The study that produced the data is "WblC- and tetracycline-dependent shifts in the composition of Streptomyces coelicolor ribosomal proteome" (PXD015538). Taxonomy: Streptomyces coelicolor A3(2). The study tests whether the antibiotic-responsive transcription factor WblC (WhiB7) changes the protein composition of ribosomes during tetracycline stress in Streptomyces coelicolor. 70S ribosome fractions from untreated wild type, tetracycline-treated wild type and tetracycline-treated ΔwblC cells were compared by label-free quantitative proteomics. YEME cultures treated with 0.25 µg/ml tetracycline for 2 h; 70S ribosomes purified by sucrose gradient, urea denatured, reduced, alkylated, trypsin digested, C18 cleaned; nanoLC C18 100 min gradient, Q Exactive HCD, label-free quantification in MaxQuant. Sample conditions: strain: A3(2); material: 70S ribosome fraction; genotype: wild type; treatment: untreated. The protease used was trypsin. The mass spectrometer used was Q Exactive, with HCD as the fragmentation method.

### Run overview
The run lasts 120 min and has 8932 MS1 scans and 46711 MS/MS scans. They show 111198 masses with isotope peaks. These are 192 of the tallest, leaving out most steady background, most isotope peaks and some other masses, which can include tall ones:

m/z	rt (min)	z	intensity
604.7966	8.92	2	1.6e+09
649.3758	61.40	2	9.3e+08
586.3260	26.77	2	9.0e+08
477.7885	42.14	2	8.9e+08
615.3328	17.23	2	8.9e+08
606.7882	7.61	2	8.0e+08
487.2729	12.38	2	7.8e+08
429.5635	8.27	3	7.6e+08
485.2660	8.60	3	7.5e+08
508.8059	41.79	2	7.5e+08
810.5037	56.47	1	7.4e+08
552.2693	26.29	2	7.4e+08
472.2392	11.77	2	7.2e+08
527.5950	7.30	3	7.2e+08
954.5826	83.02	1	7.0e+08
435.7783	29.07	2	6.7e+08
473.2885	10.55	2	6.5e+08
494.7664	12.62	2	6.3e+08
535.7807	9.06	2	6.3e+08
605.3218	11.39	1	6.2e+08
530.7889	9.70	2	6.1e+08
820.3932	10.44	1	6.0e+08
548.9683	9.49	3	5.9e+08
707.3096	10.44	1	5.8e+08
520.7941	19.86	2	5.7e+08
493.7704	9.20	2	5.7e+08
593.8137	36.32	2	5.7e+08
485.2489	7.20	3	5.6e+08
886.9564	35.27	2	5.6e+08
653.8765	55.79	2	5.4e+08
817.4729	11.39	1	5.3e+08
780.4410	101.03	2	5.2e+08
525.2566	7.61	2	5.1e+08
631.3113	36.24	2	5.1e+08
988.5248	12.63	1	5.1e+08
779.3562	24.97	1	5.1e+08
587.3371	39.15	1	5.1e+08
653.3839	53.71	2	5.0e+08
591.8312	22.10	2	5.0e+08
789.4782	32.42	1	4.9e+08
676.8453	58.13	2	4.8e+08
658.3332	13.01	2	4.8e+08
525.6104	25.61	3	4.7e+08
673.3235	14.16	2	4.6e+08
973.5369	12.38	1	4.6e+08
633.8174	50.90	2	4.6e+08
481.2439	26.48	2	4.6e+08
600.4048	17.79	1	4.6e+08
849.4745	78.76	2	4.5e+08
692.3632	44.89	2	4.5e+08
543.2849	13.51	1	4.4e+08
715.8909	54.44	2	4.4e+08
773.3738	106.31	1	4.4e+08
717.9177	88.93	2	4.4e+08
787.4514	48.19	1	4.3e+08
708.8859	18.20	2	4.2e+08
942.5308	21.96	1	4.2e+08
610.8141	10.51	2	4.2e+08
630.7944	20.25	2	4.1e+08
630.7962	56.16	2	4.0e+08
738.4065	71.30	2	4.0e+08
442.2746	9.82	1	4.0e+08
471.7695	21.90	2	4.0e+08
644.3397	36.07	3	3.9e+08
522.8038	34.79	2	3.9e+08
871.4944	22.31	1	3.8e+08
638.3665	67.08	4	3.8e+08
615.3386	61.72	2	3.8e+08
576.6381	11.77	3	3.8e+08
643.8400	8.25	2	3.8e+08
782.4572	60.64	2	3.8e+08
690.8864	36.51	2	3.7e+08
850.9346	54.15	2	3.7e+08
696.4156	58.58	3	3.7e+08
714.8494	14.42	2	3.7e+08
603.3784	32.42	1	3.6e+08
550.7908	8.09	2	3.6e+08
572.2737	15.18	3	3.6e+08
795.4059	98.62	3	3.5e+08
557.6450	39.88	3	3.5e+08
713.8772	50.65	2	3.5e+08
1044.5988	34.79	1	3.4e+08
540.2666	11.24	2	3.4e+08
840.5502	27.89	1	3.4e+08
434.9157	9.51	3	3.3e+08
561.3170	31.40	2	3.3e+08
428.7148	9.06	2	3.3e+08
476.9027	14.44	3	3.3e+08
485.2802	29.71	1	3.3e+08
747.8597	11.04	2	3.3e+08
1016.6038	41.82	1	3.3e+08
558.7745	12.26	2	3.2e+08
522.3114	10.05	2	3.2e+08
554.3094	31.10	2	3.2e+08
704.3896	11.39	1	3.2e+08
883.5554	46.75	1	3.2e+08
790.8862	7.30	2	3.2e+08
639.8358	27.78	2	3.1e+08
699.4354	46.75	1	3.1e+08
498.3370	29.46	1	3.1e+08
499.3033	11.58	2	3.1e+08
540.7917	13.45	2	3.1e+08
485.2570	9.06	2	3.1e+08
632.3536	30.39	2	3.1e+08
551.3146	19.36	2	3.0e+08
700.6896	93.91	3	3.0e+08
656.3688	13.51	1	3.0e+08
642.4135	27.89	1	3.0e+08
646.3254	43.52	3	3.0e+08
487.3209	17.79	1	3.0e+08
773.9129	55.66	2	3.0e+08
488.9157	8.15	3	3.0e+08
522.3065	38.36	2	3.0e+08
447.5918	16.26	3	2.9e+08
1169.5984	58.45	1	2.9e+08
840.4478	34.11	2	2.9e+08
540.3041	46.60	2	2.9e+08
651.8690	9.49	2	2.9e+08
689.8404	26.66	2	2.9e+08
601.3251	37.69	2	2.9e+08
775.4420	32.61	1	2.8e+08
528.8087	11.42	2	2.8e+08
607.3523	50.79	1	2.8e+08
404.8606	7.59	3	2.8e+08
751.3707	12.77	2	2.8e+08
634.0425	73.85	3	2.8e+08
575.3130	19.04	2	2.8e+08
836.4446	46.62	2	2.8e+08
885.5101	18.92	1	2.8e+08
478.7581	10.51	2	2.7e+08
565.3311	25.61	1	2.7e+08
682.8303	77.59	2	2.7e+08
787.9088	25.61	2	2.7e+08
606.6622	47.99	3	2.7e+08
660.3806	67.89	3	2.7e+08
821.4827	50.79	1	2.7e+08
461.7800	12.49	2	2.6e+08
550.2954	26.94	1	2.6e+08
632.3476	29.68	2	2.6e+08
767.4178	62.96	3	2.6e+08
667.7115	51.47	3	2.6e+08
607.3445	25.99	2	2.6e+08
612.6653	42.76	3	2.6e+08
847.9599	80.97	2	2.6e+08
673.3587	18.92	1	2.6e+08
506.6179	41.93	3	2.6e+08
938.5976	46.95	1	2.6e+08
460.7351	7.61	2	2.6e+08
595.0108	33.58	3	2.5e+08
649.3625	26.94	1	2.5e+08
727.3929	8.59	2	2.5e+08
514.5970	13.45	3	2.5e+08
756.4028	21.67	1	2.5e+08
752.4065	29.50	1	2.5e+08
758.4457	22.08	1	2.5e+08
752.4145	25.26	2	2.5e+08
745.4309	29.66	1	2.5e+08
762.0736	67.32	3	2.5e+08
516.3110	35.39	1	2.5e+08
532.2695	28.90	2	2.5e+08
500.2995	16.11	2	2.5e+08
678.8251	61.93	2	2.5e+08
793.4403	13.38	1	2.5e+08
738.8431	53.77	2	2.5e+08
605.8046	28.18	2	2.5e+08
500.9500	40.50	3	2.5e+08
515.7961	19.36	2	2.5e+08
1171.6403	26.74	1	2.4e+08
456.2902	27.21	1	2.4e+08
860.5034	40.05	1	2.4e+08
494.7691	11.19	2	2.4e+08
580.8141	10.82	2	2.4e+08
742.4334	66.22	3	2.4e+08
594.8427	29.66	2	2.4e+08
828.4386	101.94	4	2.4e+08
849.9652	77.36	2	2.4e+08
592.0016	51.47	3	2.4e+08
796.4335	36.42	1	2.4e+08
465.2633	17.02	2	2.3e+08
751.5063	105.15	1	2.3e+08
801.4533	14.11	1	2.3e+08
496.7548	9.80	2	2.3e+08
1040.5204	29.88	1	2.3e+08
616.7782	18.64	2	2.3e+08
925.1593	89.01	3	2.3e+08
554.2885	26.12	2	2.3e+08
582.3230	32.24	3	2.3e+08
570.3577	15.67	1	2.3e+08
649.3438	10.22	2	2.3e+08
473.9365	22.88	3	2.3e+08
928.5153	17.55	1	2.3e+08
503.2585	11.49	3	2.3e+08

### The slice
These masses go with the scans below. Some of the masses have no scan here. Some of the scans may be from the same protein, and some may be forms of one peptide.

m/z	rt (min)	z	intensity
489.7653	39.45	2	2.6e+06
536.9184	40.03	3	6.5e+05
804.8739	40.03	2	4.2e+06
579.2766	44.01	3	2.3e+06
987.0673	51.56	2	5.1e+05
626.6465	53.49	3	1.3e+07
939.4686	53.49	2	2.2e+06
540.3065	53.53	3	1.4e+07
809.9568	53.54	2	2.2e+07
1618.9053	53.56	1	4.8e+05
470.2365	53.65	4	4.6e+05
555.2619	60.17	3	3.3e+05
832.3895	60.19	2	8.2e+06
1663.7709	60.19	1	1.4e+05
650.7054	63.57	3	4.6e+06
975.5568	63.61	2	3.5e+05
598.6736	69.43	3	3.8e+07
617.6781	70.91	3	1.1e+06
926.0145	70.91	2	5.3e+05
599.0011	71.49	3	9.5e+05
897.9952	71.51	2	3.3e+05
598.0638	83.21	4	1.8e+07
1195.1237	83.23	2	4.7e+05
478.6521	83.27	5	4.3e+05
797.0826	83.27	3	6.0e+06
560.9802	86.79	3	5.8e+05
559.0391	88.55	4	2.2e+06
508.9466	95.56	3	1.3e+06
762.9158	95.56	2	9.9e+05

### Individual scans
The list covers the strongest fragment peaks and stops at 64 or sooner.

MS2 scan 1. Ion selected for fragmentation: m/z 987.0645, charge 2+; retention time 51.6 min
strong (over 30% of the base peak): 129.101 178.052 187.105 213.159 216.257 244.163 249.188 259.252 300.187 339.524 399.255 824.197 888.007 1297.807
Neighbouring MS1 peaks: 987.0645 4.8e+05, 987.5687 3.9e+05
Possible peptides:
1. SVIVVGPQLKLHQC(+57.02)GLPK - 0.60
Protein: DNA-directed RNA polymerase subunit beta' (rpoC, Q8CJT1), if the peptide is right
Interpreted peaks: y1-H2O = 129.101, b2 = 187.105, y2 = 244.163, b3 = 300.187, b4 = 399.255

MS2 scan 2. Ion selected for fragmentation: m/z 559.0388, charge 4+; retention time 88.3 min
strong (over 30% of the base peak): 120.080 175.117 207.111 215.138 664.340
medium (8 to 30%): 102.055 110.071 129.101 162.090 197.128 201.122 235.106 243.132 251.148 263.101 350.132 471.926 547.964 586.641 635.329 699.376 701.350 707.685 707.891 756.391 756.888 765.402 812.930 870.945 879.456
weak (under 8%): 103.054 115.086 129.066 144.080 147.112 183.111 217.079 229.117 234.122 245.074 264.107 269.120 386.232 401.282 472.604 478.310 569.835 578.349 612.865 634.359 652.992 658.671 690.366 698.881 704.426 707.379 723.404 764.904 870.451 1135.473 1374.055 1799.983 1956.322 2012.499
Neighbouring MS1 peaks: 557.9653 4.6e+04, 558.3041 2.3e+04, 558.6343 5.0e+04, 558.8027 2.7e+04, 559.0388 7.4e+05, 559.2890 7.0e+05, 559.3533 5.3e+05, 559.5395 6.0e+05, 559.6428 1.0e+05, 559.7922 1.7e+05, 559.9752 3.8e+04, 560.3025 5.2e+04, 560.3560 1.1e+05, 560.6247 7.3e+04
Possible peptides:
1. LESFDLDEEAERLREIIR - 0.95
Protein: DNA-directed RNA polymerase subunit beta' (rpoC, Q8CJT1)
Interpreted peaks: E immonium = 102.055, F immonium = 120.080, y1 = 175.117, int DL-CO = 201.122, int SF-CO = 207.111, a2 = 215.138, int ES = 217.079, int DL = 229.117, int SF = 235.106, b2 = 243.132, int DE = 245.074, int FD = 263.101, int SFD = 350.132, y3 = 401.282, y11+++ = 471.926, y7++ = 478.310, y13+++ = 547.964, y9-NH3++ = 569.835, y9++ = 578.349, y10-NH3++ = 634.359, y15+++ = 635.329, y16+++ = 664.340, y11-NH3++ = 698.881, y11++ = 707.379, y12-NH3++ = 756.391, y12-NH3++ 13C = 756.888, y12++ = 764.904, y12++ 13C = 765.402, y13-NH3++ = 812.930, y14-NH3++ = 870.451

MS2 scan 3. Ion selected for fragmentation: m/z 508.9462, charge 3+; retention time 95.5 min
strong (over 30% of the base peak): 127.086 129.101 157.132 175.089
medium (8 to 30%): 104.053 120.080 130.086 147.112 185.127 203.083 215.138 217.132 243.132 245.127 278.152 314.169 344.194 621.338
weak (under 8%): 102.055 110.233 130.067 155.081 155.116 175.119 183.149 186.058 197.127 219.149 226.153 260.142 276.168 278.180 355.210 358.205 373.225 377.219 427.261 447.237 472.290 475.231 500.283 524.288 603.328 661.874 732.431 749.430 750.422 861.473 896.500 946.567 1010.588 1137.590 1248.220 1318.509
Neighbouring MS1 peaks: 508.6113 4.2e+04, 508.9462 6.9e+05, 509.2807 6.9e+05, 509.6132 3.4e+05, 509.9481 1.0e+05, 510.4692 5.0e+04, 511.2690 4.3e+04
Possible peptides:
1. AMALELFKPFVMK - 0.99
Protein: DNA-directed RNA polymerase subunit beta' (rpoC, Q8CJT1)
Interpreted peaks: E immonium = 102.055, M immonium = 104.053, F immonium = 120.080, y1-H2O = 129.101, y1-NH3 = 130.086, y1 = 147.112, a2 = 175.089, b2 = 203.083, y2-H2O = 260.142, y2 = 278.152, int ALE = 314.169, int PFV = 344.194, y3 = 377.219, int KPFV = 472.290, int PFVM = 475.231, y4 = 524.288, y5 = 621.338, y11++ = 661.874, y6 = 749.430, y7 = 896.500

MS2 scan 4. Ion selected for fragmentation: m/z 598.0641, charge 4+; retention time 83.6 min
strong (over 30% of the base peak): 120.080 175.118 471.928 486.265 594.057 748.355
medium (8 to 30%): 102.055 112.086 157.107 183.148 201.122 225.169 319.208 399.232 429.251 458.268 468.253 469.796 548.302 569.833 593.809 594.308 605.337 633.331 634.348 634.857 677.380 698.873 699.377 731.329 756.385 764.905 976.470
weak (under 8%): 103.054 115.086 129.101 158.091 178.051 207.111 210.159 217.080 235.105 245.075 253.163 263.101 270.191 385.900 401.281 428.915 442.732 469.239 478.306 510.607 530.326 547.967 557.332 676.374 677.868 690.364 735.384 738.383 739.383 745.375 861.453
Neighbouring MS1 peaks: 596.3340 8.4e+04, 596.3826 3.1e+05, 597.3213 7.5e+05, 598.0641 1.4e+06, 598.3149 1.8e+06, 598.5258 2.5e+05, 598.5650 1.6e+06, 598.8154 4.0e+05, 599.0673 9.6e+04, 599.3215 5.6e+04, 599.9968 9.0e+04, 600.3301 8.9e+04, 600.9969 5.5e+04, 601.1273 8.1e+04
Compared with scan 2, the neutral mass is about 156.10 Da heavier. Recurring here: scan 2's y1, y3, y7++, y11+++, y12++ and y13+++. Moved by the same mass: scan 2's b2 to 399.232 (b3 here).
Possible peptides:
1. RLESFDLDEEAERLREIIR - 0.99
Protein: DNA-directed RNA polymerase subunit beta' (rpoC, Q8CJT1)
Interpreted peaks: E immonium = 102.055, R-NH3 immonium = 112.086, F immonium = 120.080, y1-H2O = 157.107, y1-NH3 = 158.091, y1 = 175.118, int SF-CO = 207.111, int ES = 217.080, int SF = 235.105, int DE = 245.075, b2-NH3 = 253.163, int FD = 263.101, b2 = 270.191, y7+++ = 319.208, y9+++ = 385.900, b3 = 399.232, y3 = 401.281, y10+++ = 428.915, a4 = 458.268, b4-H2O = 468.253, b4-NH3 = 469.239, y7-NH3++ = 469.796, y11+++ = 471.928, y7++ = 478.306, b4 = 486.265, y4 = 530.326, y13+++ = 547.967, y9-NH3++ = 569.833, prec-NH3++++ = 593.809, a5 = 605.337, b5 = 633.331, y10-NH3++ = 634.348, y11-NH3++ = 698.873, y11-NH3++ 13C = 699.377, b6-NH3 = 731.329, b6 = 748.355, y12-NH3++ = 756.385, y12++ = 764.905, b8 = 976.470

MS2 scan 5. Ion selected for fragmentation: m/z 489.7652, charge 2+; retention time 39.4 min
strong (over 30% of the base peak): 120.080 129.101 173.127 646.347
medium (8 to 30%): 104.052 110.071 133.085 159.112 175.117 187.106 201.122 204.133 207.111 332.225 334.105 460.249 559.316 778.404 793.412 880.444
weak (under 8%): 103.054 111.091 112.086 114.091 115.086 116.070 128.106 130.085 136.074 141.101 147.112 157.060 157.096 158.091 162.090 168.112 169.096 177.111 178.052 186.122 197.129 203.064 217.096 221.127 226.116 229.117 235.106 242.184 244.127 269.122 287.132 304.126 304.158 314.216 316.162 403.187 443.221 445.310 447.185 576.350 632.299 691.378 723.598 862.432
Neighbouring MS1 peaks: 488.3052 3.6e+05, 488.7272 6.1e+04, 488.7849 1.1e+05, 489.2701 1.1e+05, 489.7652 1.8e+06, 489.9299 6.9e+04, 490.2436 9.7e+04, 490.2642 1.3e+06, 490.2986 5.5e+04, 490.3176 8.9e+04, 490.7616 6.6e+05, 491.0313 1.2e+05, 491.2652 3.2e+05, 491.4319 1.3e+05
Possible peptides:
1. SLSDMLKGK - 0.99
Protein: DNA-directed RNA polymerase subunit beta' (rpoC, Q8CJT1)
Interpreted peaks: M immonium = 104.052, y1-H2O = 129.101, y1-NH3 = 130.085, y1 = 147.112, a2 = 173.127, y2-H2O = 186.122, y2-NH3 = 187.106, b2 = 201.122, y2 = 204.133, y3-H2O = 314.216, y3 = 332.225, int SDM = 334.105, y4 = 445.310, int LSDM = 447.185, y5-NH3 = 559.316, y5 = 576.350, y6 = 691.378, y7 = 778.404
Apparently also in the isolation window: VSFSVGVER (2+, m/z 490.26): y1 = 175.117, y2 = 304.158, y4 = 460.249, y6 = 646.347, y7 = 793.412, y8 = 880.444

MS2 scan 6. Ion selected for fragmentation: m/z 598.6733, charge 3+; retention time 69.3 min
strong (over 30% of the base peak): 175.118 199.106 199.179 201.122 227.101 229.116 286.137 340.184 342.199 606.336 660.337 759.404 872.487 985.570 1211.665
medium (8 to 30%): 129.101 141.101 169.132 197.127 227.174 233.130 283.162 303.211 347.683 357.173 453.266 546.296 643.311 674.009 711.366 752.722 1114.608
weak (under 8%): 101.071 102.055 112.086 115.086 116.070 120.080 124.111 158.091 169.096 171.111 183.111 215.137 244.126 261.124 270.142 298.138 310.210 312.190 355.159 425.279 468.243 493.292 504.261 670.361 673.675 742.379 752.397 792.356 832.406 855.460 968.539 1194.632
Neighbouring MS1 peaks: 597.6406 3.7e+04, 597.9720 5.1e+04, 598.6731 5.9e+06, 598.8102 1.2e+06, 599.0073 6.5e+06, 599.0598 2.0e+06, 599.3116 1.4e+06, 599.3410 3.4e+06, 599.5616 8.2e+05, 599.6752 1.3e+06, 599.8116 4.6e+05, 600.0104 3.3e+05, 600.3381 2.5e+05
Possible peptides:
1. LLDLGAPEIIVNNEKR - 0.99
Protein: DNA-directed RNA polymerase subunit beta' (rpoC, Q8CJT1)
Interpreted peaks: E immonium = 102.055, R-NH3 immonium = 112.086, int AP-CO = 141.101, y1-NH3 = 158.091, int AP = 169.096, int LG = 171.111, y1 = 175.118, int PE-CO = 199.106, a2 = 199.179, int LD-CO = 201.122, int PE = 227.101, b2 = 227.174, int LD = 229.116, int DLG = 286.137, int APE = 298.138, y2 = 303.211, int PEI = 340.184, b3 = 342.199, int GAPE = 355.159, int DLGA = 357.173, int PEII = 453.266, y8++ = 493.292, y4 = 546.296, y10++ = 606.336, y5-NH3 = 643.311, y5 = 660.337, y12++ = 670.361, y6-NH3 = 742.379, y6 = 759.404, y7-NH3 = 855.460, y7 = 872.487, y8-NH3 = 968.539, y8 = 985.570, y9 = 1114.608, y10-NH3 = 1194.632, y10 = 1211.665

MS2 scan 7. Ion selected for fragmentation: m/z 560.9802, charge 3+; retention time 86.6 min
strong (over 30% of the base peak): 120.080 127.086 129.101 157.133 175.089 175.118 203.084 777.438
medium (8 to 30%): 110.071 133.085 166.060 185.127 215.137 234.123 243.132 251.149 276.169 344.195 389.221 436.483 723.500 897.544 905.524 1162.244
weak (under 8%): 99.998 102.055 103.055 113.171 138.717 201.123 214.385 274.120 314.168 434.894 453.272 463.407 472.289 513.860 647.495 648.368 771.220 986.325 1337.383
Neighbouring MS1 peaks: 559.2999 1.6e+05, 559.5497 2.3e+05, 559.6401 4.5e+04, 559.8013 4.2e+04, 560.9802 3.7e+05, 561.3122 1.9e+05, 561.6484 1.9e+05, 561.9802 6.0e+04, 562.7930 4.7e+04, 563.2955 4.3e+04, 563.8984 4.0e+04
Relative to scan 3, the neutral mass is about 156.10 Da heavier. The peaks in common include scan 3's b2. Shifted by that mass: that scan's y5 to 777.438 (y6 here), y6 to 905.524 (y7 here).
Possible peptides:
1. AMALELFKPFVMKR - 0.90
Protein: DNA-directed RNA polymerase subunit beta' (rpoC, Q8CJT1)
Interpreted peaks: E immonium = 102.055, F immonium = 120.080, a2 = 175.089, y1 = 175.118, b2 = 203.084, b3 = 274.120, int ALE = 314.168, int PFV = 344.195, y6++ = 389.221, y7++ = 453.272, int KPFV = 472.289, y6 = 777.438, y7 = 905.524

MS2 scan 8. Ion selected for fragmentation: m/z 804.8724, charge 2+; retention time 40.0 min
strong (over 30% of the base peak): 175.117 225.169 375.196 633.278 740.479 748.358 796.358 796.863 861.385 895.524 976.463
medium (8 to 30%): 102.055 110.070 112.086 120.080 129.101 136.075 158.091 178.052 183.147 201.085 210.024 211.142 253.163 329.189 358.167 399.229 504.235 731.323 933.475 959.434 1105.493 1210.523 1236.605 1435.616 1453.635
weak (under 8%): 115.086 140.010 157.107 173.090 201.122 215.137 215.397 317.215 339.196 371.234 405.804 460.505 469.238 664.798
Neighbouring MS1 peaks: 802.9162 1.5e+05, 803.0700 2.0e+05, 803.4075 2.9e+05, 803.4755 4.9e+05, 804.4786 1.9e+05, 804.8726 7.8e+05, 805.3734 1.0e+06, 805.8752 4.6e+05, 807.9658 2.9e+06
Against scan 4, the neutral mass is about 780.50 Da lighter. Shared peaks include that scan's b3, b6, b8 and y1.
Possible peptides:
1. RLESFDLDEEAER - 0.99
Protein: DNA-directed RNA polymerase subunit beta' (rpoC, Q8CJT1)
Interpreted peaks: E immonium = 102.055, R-NH3 immonium = 112.086, F immonium = 120.080, y1-H2O = 157.107, y1-NH3 = 158.091, int EA-CO = 173.090, y1 = 175.117, int EA = 201.085, b2-NH3 = 253.163, y3-NH3 = 358.167, a3 = 371.234, y3 = 375.196, b3 = 399.229, b4-NH3 = 469.238, y4 = 504.235, y5 = 633.278, b6-NH3 = 731.323, b6 = 748.358, prec-NH3++ = 796.358, prec-NH3++ 13C = 796.863, y7 = 861.385, b8-NH3 = 959.434, b8 = 976.463, b9 = 1105.493, y10 = 1210.523, y12-NH3 = 1435.616

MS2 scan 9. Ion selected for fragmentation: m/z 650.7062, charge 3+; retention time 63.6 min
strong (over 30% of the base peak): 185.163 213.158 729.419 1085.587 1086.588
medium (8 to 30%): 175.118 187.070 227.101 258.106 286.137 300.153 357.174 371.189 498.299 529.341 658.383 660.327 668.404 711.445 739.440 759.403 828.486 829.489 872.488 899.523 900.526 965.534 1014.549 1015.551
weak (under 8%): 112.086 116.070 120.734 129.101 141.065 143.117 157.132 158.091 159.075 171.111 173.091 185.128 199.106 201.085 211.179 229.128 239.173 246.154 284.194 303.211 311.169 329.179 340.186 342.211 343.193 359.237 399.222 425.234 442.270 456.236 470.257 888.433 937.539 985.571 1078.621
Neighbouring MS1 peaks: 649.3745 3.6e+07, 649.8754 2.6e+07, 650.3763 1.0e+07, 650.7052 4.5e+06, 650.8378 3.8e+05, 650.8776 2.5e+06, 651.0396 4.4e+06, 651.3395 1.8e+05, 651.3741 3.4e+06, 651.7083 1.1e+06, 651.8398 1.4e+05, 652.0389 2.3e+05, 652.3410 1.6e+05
Against scan 6, this peptide measures about 156.10 Da heavier. Recurring here: that scan's y1, y2, y6, y7 and y8. Moved by the same mass: that scan's b3 to 498.299 (b4 here).
Possible peptides:
1. RLLDLGAPEIIVNNEKR - 0.90
Protein: DNA-directed RNA polymerase subunit beta' (rpoC, Q8CJT1)
Interpreted peaks: R-NH3 immonium = 112.086, y1-NH3 = 158.091, y1 = 175.118, y2 = 303.211, b4 = 498.299, b6 = 668.404, a7 = 711.445, b7 = 739.440, y6 = 759.403, y7 = 872.488, a9 = 937.539, b9 = 965.534, y8 = 985.571, b10 = 1078.621
Apparently also in the isolation window: VIADAVAEGLIAR (2+, m/z 649.37): b2 = 213.158, y2 = 246.154, b3 = 284.194, y3 = 359.237, b4 = 399.222, b5 = 470.257, y5 = 529.341, y6 = 658.383, y7 = 729.419, y8 = 828.486, y9 = 899.523, y10 = 1014.549, y11 = 1085.587

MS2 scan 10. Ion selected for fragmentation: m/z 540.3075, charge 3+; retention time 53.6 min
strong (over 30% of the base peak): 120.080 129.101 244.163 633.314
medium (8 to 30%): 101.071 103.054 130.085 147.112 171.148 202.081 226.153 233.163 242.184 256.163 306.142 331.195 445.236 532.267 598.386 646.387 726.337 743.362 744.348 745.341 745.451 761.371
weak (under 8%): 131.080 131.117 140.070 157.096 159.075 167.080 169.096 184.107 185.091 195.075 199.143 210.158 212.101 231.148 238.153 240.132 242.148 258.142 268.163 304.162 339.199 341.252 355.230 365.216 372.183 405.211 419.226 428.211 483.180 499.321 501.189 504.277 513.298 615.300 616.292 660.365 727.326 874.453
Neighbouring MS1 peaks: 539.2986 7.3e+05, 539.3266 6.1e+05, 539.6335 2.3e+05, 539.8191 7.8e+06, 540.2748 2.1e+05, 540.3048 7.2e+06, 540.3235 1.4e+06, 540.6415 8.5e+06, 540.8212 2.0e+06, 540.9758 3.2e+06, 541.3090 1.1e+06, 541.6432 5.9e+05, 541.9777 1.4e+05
Possible peptides:
1. LKVVSAFLQTSNSPK - 0.99
Protein: DNA-directed RNA polymerase subunit beta' (rpoC, Q8CJT1)
Interpreted peaks: Q immonium = 101.071, F immonium = 120.080, y1-H2O = 129.101, y1-NH3 = 130.085, int SA-CO = 131.080, y1 = 147.112, y3-H2O++ = 157.096, int SA = 159.075, int SP-H2O = 167.080, int VV-CO = 171.148, int SP = 185.091, int VV = 199.143, int SN = 202.081, y2-H2O = 226.153, int VSA-H2O = 240.132, int LQ = 242.148, b2 = 242.184, y2 = 244.163, int VSA = 258.142, int SAF = 306.142, y3 = 331.195, b3 = 341.252, y7-H2O++ = 372.183, int VSAF = 405.211, int SAFL = 419.226, y4-NH3 = 428.211, y4 = 445.236, y5 = 532.267, b6 = 598.386, y6-H2O = 615.300, y6-NH3 = 616.292, y6 = 633.314, y7-H2O = 743.362, y7-NH3 = 744.348, b7 = 745.451, y7 = 761.371, y8 = 874.453

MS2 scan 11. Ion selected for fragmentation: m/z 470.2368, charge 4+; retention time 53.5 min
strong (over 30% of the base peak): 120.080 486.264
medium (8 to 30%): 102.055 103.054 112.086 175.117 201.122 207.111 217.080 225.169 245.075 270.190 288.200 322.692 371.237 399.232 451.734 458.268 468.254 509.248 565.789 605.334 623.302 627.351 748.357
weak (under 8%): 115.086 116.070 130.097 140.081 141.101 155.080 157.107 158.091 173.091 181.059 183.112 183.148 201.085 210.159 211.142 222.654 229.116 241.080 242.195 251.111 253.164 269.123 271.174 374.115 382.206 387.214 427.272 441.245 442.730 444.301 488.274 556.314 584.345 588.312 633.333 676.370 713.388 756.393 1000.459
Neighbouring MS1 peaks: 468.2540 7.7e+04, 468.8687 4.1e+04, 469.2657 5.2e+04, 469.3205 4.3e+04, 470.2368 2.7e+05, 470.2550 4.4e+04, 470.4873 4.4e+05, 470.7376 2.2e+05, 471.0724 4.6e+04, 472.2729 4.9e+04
Relative to scan 8, the neutral mass is about 269.19 Da heavier. Recurring here: scan 8's b3, b6 and y1.
Possible peptides:
1. RLESFDLDEEAERLR - 0.99
Protein: DNA-directed RNA polymerase subunit beta' (rpoC, Q8CJT1)
Interpreted peaks: E immonium = 102.055, R-NH3 immonium = 112.086, F immonium = 120.080, y1-H2O = 157.107, y1-NH3 = 158.091, int EA-CO = 173.091, y1 = 175.117, int EA = 201.085, int DL-CO = 201.122, int ES = 217.080, y3++ = 222.654, int DL = 229.116, a2 = 242.195, int DE = 245.075, b2-NH3 = 253.164, b2 = 270.190, y2-NH3 = 271.174, y2 = 288.200, y5++ = 322.692, a3 = 371.237, int DEE = 374.115, b3-NH3 = 382.206, y6++ = 387.214, b3 = 399.232, y3-NH3 = 427.272, y7-H2O++ = 442.730, y3 = 444.301, y7++ = 451.734, a4 = 458.268, b4-H2O = 468.254, b4 = 486.264, y8++ = 509.248, y4-NH3 = 556.314, y9++ = 565.789, a5 = 605.334, y10++ = 623.302, y5-NH3 = 627.351, b5 = 633.333, b6 = 748.357, y6-NH3 = 756.393, y8-NH3 = 1000.459

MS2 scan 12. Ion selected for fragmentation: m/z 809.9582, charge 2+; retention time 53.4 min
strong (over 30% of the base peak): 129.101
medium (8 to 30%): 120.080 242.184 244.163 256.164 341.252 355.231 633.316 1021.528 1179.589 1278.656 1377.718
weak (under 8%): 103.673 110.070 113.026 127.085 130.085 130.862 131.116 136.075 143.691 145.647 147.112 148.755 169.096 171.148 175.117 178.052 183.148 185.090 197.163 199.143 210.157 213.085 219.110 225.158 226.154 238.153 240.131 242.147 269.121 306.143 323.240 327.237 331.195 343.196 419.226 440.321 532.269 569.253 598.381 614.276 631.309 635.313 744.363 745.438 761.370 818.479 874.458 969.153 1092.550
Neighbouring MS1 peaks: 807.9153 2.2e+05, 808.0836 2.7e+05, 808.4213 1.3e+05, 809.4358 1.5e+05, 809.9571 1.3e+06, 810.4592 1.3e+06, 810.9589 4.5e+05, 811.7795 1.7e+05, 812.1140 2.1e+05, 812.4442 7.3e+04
The same neutral mass as scan 10, in a different charge state and at about the same time. Recurring here: that scan's b6, y1, y2, y3, y5, y6, y7 and y8.
Possible peptides:
1. LKVVSAFLQTSNSPK - 0.99
Protein: DNA-directed RNA polymerase subunit beta' (rpoC, Q8CJT1)
Interpreted peaks: F immonium = 120.080, y1-H2O = 129.101, y1-NH3 = 130.085, y1 = 147.112, int VV-CO = 171.148, int SP = 185.090, int VV = 199.143, int AF = 219.110, b2-NH3 = 225.158, y2-H2O = 226.154, int LQ = 242.147, b2 = 242.184, y2 = 244.163, int SAF = 306.143, b3-H2O = 323.240, int KVV = 327.237, y3 = 331.195, b3 = 341.252, int LQT = 343.196, int SAFL = 419.226, b4 = 440.321, y5 = 532.269, b6 = 598.381, y12-NH3++ = 631.309, y6 = 633.316, y7 = 761.370, y8 = 874.458, y9 = 1021.528, y10 = 1092.550, y11 = 1179.589, y12 = 1278.656, y13 = 1377.718

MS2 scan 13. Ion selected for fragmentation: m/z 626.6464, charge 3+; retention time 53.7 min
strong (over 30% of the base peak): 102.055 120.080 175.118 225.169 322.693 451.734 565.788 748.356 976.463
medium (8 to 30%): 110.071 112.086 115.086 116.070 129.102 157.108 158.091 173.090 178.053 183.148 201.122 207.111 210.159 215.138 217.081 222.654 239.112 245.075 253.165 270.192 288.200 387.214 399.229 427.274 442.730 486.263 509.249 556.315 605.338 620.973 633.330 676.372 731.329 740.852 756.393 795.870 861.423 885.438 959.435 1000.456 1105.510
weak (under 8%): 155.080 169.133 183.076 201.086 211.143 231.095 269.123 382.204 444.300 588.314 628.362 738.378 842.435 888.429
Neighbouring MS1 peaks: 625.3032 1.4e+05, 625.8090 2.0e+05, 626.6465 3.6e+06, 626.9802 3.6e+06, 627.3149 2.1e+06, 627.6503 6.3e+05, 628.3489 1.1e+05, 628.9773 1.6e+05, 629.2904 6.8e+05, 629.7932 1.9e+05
Same neutral mass as scan 11, in a different charge state and at about the same time. Recurring here: scan 11's y2, y3, y3++, y5++, y6++, y7++, y8++ and y9++.
Possible peptides:
1. RLESFDLDEEAERLR - 0.99
Protein: DNA-directed RNA polymerase subunit beta' (rpoC, Q8CJT1)
Interpreted peaks: E immonium = 102.055, R-NH3 immonium = 112.086, F immonium = 120.080, y1-H2O = 157.108, y1-NH3 = 158.091, int EA-CO = 173.090, y1 = 175.118, int EA-H2O = 183.076, int EA = 201.086, int ES = 217.081, y3++ = 222.654, int DE = 245.075, b2-NH3 = 253.165, b2 = 270.192, y2 = 288.200, y5++ = 322.693, b3-NH3 = 382.204, y6++ = 387.214, b3 = 399.229, y3-NH3 = 427.274, y7-H2O++ = 442.730, y3 = 444.300, y7++ = 451.734, b4 = 486.263, y8++ = 509.249, y4-NH3 = 556.315, y9++ = 565.788, a5 = 605.338, prec-NH3+++ = 620.973, b5 = 633.330, b6-NH3 = 731.329, b6 = 748.356, y6-NH3 = 756.393, b13++ = 795.870, y14++ = 861.423, y7-NH3 = 885.438, b8-NH3 = 959.435, b8 = 976.463, y8-NH3 = 1000.456, b9 = 1105.510

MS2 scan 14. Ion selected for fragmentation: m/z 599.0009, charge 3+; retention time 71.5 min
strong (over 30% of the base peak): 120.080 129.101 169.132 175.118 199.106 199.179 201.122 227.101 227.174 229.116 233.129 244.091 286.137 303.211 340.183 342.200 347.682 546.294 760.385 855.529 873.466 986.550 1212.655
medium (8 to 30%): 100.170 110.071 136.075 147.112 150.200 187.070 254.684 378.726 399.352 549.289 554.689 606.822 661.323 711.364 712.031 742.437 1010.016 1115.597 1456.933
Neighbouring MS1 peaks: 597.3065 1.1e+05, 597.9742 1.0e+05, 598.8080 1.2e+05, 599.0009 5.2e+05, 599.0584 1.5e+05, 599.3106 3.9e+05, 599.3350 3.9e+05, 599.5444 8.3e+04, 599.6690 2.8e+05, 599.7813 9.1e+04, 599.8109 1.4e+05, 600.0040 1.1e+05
Against scan 6, this peptide measures about 0.98 Da heavier. Shared peaks include scan 6's b2, b3, y1, y2 and y4. Shifted by that mass: scan 6's y5 to 661.323, y6 to 760.385, y7 to 873.466, y8 to 986.550, y9 to 1115.597.
Possible peptides:
1. LLDLGAPEIIVN(+0.98)NEKR - 0.98
Protein: DNA-directed RNA polymerase subunit beta' (rpoC, Q8CJT1)
Interpreted peaks: y1 = 175.118, int PE-CO = 199.106, a2 = 199.179, int LD-CO = 201.122, int PE = 227.101, b2 = 227.174, int LD = 229.116, int NE = 244.091, int DLG = 286.137, y2 = 303.211, int PEI = 340.183, b3 = 342.200, y4 = 546.294, y9-H2O++ = 549.289, y10++ = 606.822, y5 = 661.323, y6 = 760.385, y7 = 873.466, y8 = 986.550, y9 = 1115.597, y10 = 1212.655

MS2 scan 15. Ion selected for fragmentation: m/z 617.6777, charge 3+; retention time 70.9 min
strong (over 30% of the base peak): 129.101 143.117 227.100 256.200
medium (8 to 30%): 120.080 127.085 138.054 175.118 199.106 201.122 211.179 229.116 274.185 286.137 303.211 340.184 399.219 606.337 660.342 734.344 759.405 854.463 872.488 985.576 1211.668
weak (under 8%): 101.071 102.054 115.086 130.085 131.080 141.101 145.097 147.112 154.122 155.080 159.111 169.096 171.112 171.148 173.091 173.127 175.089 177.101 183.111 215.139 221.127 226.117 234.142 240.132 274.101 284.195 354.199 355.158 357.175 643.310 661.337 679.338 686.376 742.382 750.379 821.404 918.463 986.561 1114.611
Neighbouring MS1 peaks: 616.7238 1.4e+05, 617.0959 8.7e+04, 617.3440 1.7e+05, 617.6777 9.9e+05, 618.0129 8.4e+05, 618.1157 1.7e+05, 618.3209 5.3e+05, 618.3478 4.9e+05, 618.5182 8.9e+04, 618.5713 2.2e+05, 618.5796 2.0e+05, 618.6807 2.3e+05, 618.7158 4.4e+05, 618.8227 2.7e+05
Relative to scan 6, the neutral mass is about 57.01 Da heavier. Shared peaks include that scan's y2, y5, y6, y7, y8, y9, y10 and y10++. Shifted by that mass: scan 6's b2 to 284.195, b3 to 399.219.
Possible peptides:
1. (+57.02)-LLDLGAPEIIVNNEKR - 0.90
Protein: DNA-directed RNA polymerase subunit beta' (rpoC, Q8CJT1)
Interpreted peaks: E immonium = 102.054, int AP-CO = 141.101, a1 = 143.117, int AP = 169.096, b1 = 171.112, y1 = 175.118, int PE-CO = 199.106, int LD-CO = 201.122, int GAP = 226.117, int PE = 227.100, int LD = 229.116, a2 = 256.200, b2 = 284.195, int DLG = 286.137, y2 = 303.211, int PEI = 340.184, int GAPE = 355.158, int DLGA = 357.175, b3 = 399.219, y10++ = 606.337, y5-NH3 = 643.310, y5 = 660.342, y6-NH3 = 742.382, y6 = 759.405, y7 = 872.488, y8 = 985.576, y9 = 1114.611, y10 = 1211.668

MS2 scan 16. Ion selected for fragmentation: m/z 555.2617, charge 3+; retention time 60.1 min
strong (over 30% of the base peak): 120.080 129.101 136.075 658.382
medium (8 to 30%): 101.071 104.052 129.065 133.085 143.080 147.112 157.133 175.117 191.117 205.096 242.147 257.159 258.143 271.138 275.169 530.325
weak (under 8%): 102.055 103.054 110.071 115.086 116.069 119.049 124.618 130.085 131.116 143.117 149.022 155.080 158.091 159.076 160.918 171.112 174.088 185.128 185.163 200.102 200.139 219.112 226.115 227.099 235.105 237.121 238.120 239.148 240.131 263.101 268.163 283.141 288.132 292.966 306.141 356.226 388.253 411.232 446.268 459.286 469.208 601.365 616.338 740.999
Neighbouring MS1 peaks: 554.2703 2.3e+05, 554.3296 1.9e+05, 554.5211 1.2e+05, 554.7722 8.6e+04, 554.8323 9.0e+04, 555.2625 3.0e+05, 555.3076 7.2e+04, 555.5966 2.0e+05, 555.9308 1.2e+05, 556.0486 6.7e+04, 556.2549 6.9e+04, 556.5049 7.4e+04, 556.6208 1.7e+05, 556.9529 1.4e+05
Possible peptides:
1. FGTYFDGSMGAAALQK - 0.99
Protein: DNA-directed RNA polymerase subunit beta' (rpoC, Q8CJT1)
Interpreted peaks: Q immonium = 101.071, M immonium = 104.052, int AA-CO = 115.086, F immonium = 120.080, int GA = 129.065, y1-H2O = 129.101, y1-NH3 = 130.085, Y immonium = 136.075, int AA = 143.080, y1 = 147.112, int AL-CO = 157.133, int GT = 159.076, int AL = 185.128, int GAA = 200.102, b2 = 205.096, int FD-CO = 235.105, int LQ = 242.147, y2-H2O = 257.159, y2-NH3 = 258.143, int FD = 263.101, int GAAA = 271.138, y2 = 275.169, b3-H2O = 288.132, b3 = 306.141, y3 = 388.253, y4 = 459.286, b4 = 469.208, y5 = 530.325, y6 = 601.365, y7 = 658.382

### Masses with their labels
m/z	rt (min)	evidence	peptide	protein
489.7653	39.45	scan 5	SLSDMLKGK	rpoC
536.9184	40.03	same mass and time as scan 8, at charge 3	RLESFDLDEEAER	rpoC
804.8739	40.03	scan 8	RLESFDLDEEAER	rpoC
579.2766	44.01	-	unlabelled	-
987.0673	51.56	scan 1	SVIVVGPQLKLHQC(+57.02)GLPK (uncertain)	rpoC, if the peptide is right
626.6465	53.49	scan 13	RLESFDLDEEAERLR	rpoC
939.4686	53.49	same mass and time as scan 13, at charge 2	RLESFDLDEEAERLR	rpoC
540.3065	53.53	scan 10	LKVVSAFLQTSNSPK	rpoC
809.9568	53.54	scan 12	LKVVSAFLQTSNSPK	rpoC
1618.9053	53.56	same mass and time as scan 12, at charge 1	LKVVSAFLQTSNSPK	rpoC
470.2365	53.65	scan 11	RLESFDLDEEAERLR	rpoC
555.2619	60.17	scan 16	FGTYFDGSMGAAALQK	rpoC
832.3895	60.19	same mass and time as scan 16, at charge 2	FGTYFDGSMGAAALQK	rpoC
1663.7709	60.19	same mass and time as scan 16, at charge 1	FGTYFDGSMGAAALQK	rpoC
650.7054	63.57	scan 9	RLLDLGAPEIIVNNEKR	rpoC
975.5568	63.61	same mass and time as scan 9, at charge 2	RLLDLGAPEIIVNNEKR	rpoC
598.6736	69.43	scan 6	LLDLGAPEIIVNNEKR	rpoC
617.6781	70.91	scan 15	(+57.02)-LLDLGAPEIIVNNEKR	rpoC
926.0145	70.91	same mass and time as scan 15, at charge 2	(+57.02)-LLDLGAPEIIVNNEKR	rpoC
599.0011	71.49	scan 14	LLDLGAPEIIVN(+0.98)NEKR	rpoC
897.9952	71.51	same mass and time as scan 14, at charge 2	LLDLGAPEIIVN(+0.98)NEKR	rpoC
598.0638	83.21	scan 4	RLESFDLDEEAERLREIIR	rpoC
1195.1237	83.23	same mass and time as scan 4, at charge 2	RLESFDLDEEAERLREIIR	rpoC
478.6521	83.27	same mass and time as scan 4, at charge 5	RLESFDLDEEAERLREIIR	rpoC
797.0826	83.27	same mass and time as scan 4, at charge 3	RLESFDLDEEAERLREIIR	rpoC
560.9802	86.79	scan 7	AMALELFKPFVMKR	rpoC
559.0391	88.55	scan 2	LESFDLDEEAERLREIIR	rpoC
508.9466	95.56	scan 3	AMALELFKPFVMK	rpoC
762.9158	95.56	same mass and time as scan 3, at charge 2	AMALELFKPFVMK	rpoC

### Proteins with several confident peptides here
- Scans 2, 3, 4, 5, 6, 7, 8, 9, 10, 11, 12, 13, 14, 15 and 16: 11 peptides of DNA-directed RNA polymerase subunit beta' (rpoC, Q8CJT1). These scans cover residues 248-282, 296-310, 356-372, 401-409 and 446-459 of its 1299 residues. Scan 1 may belong here too.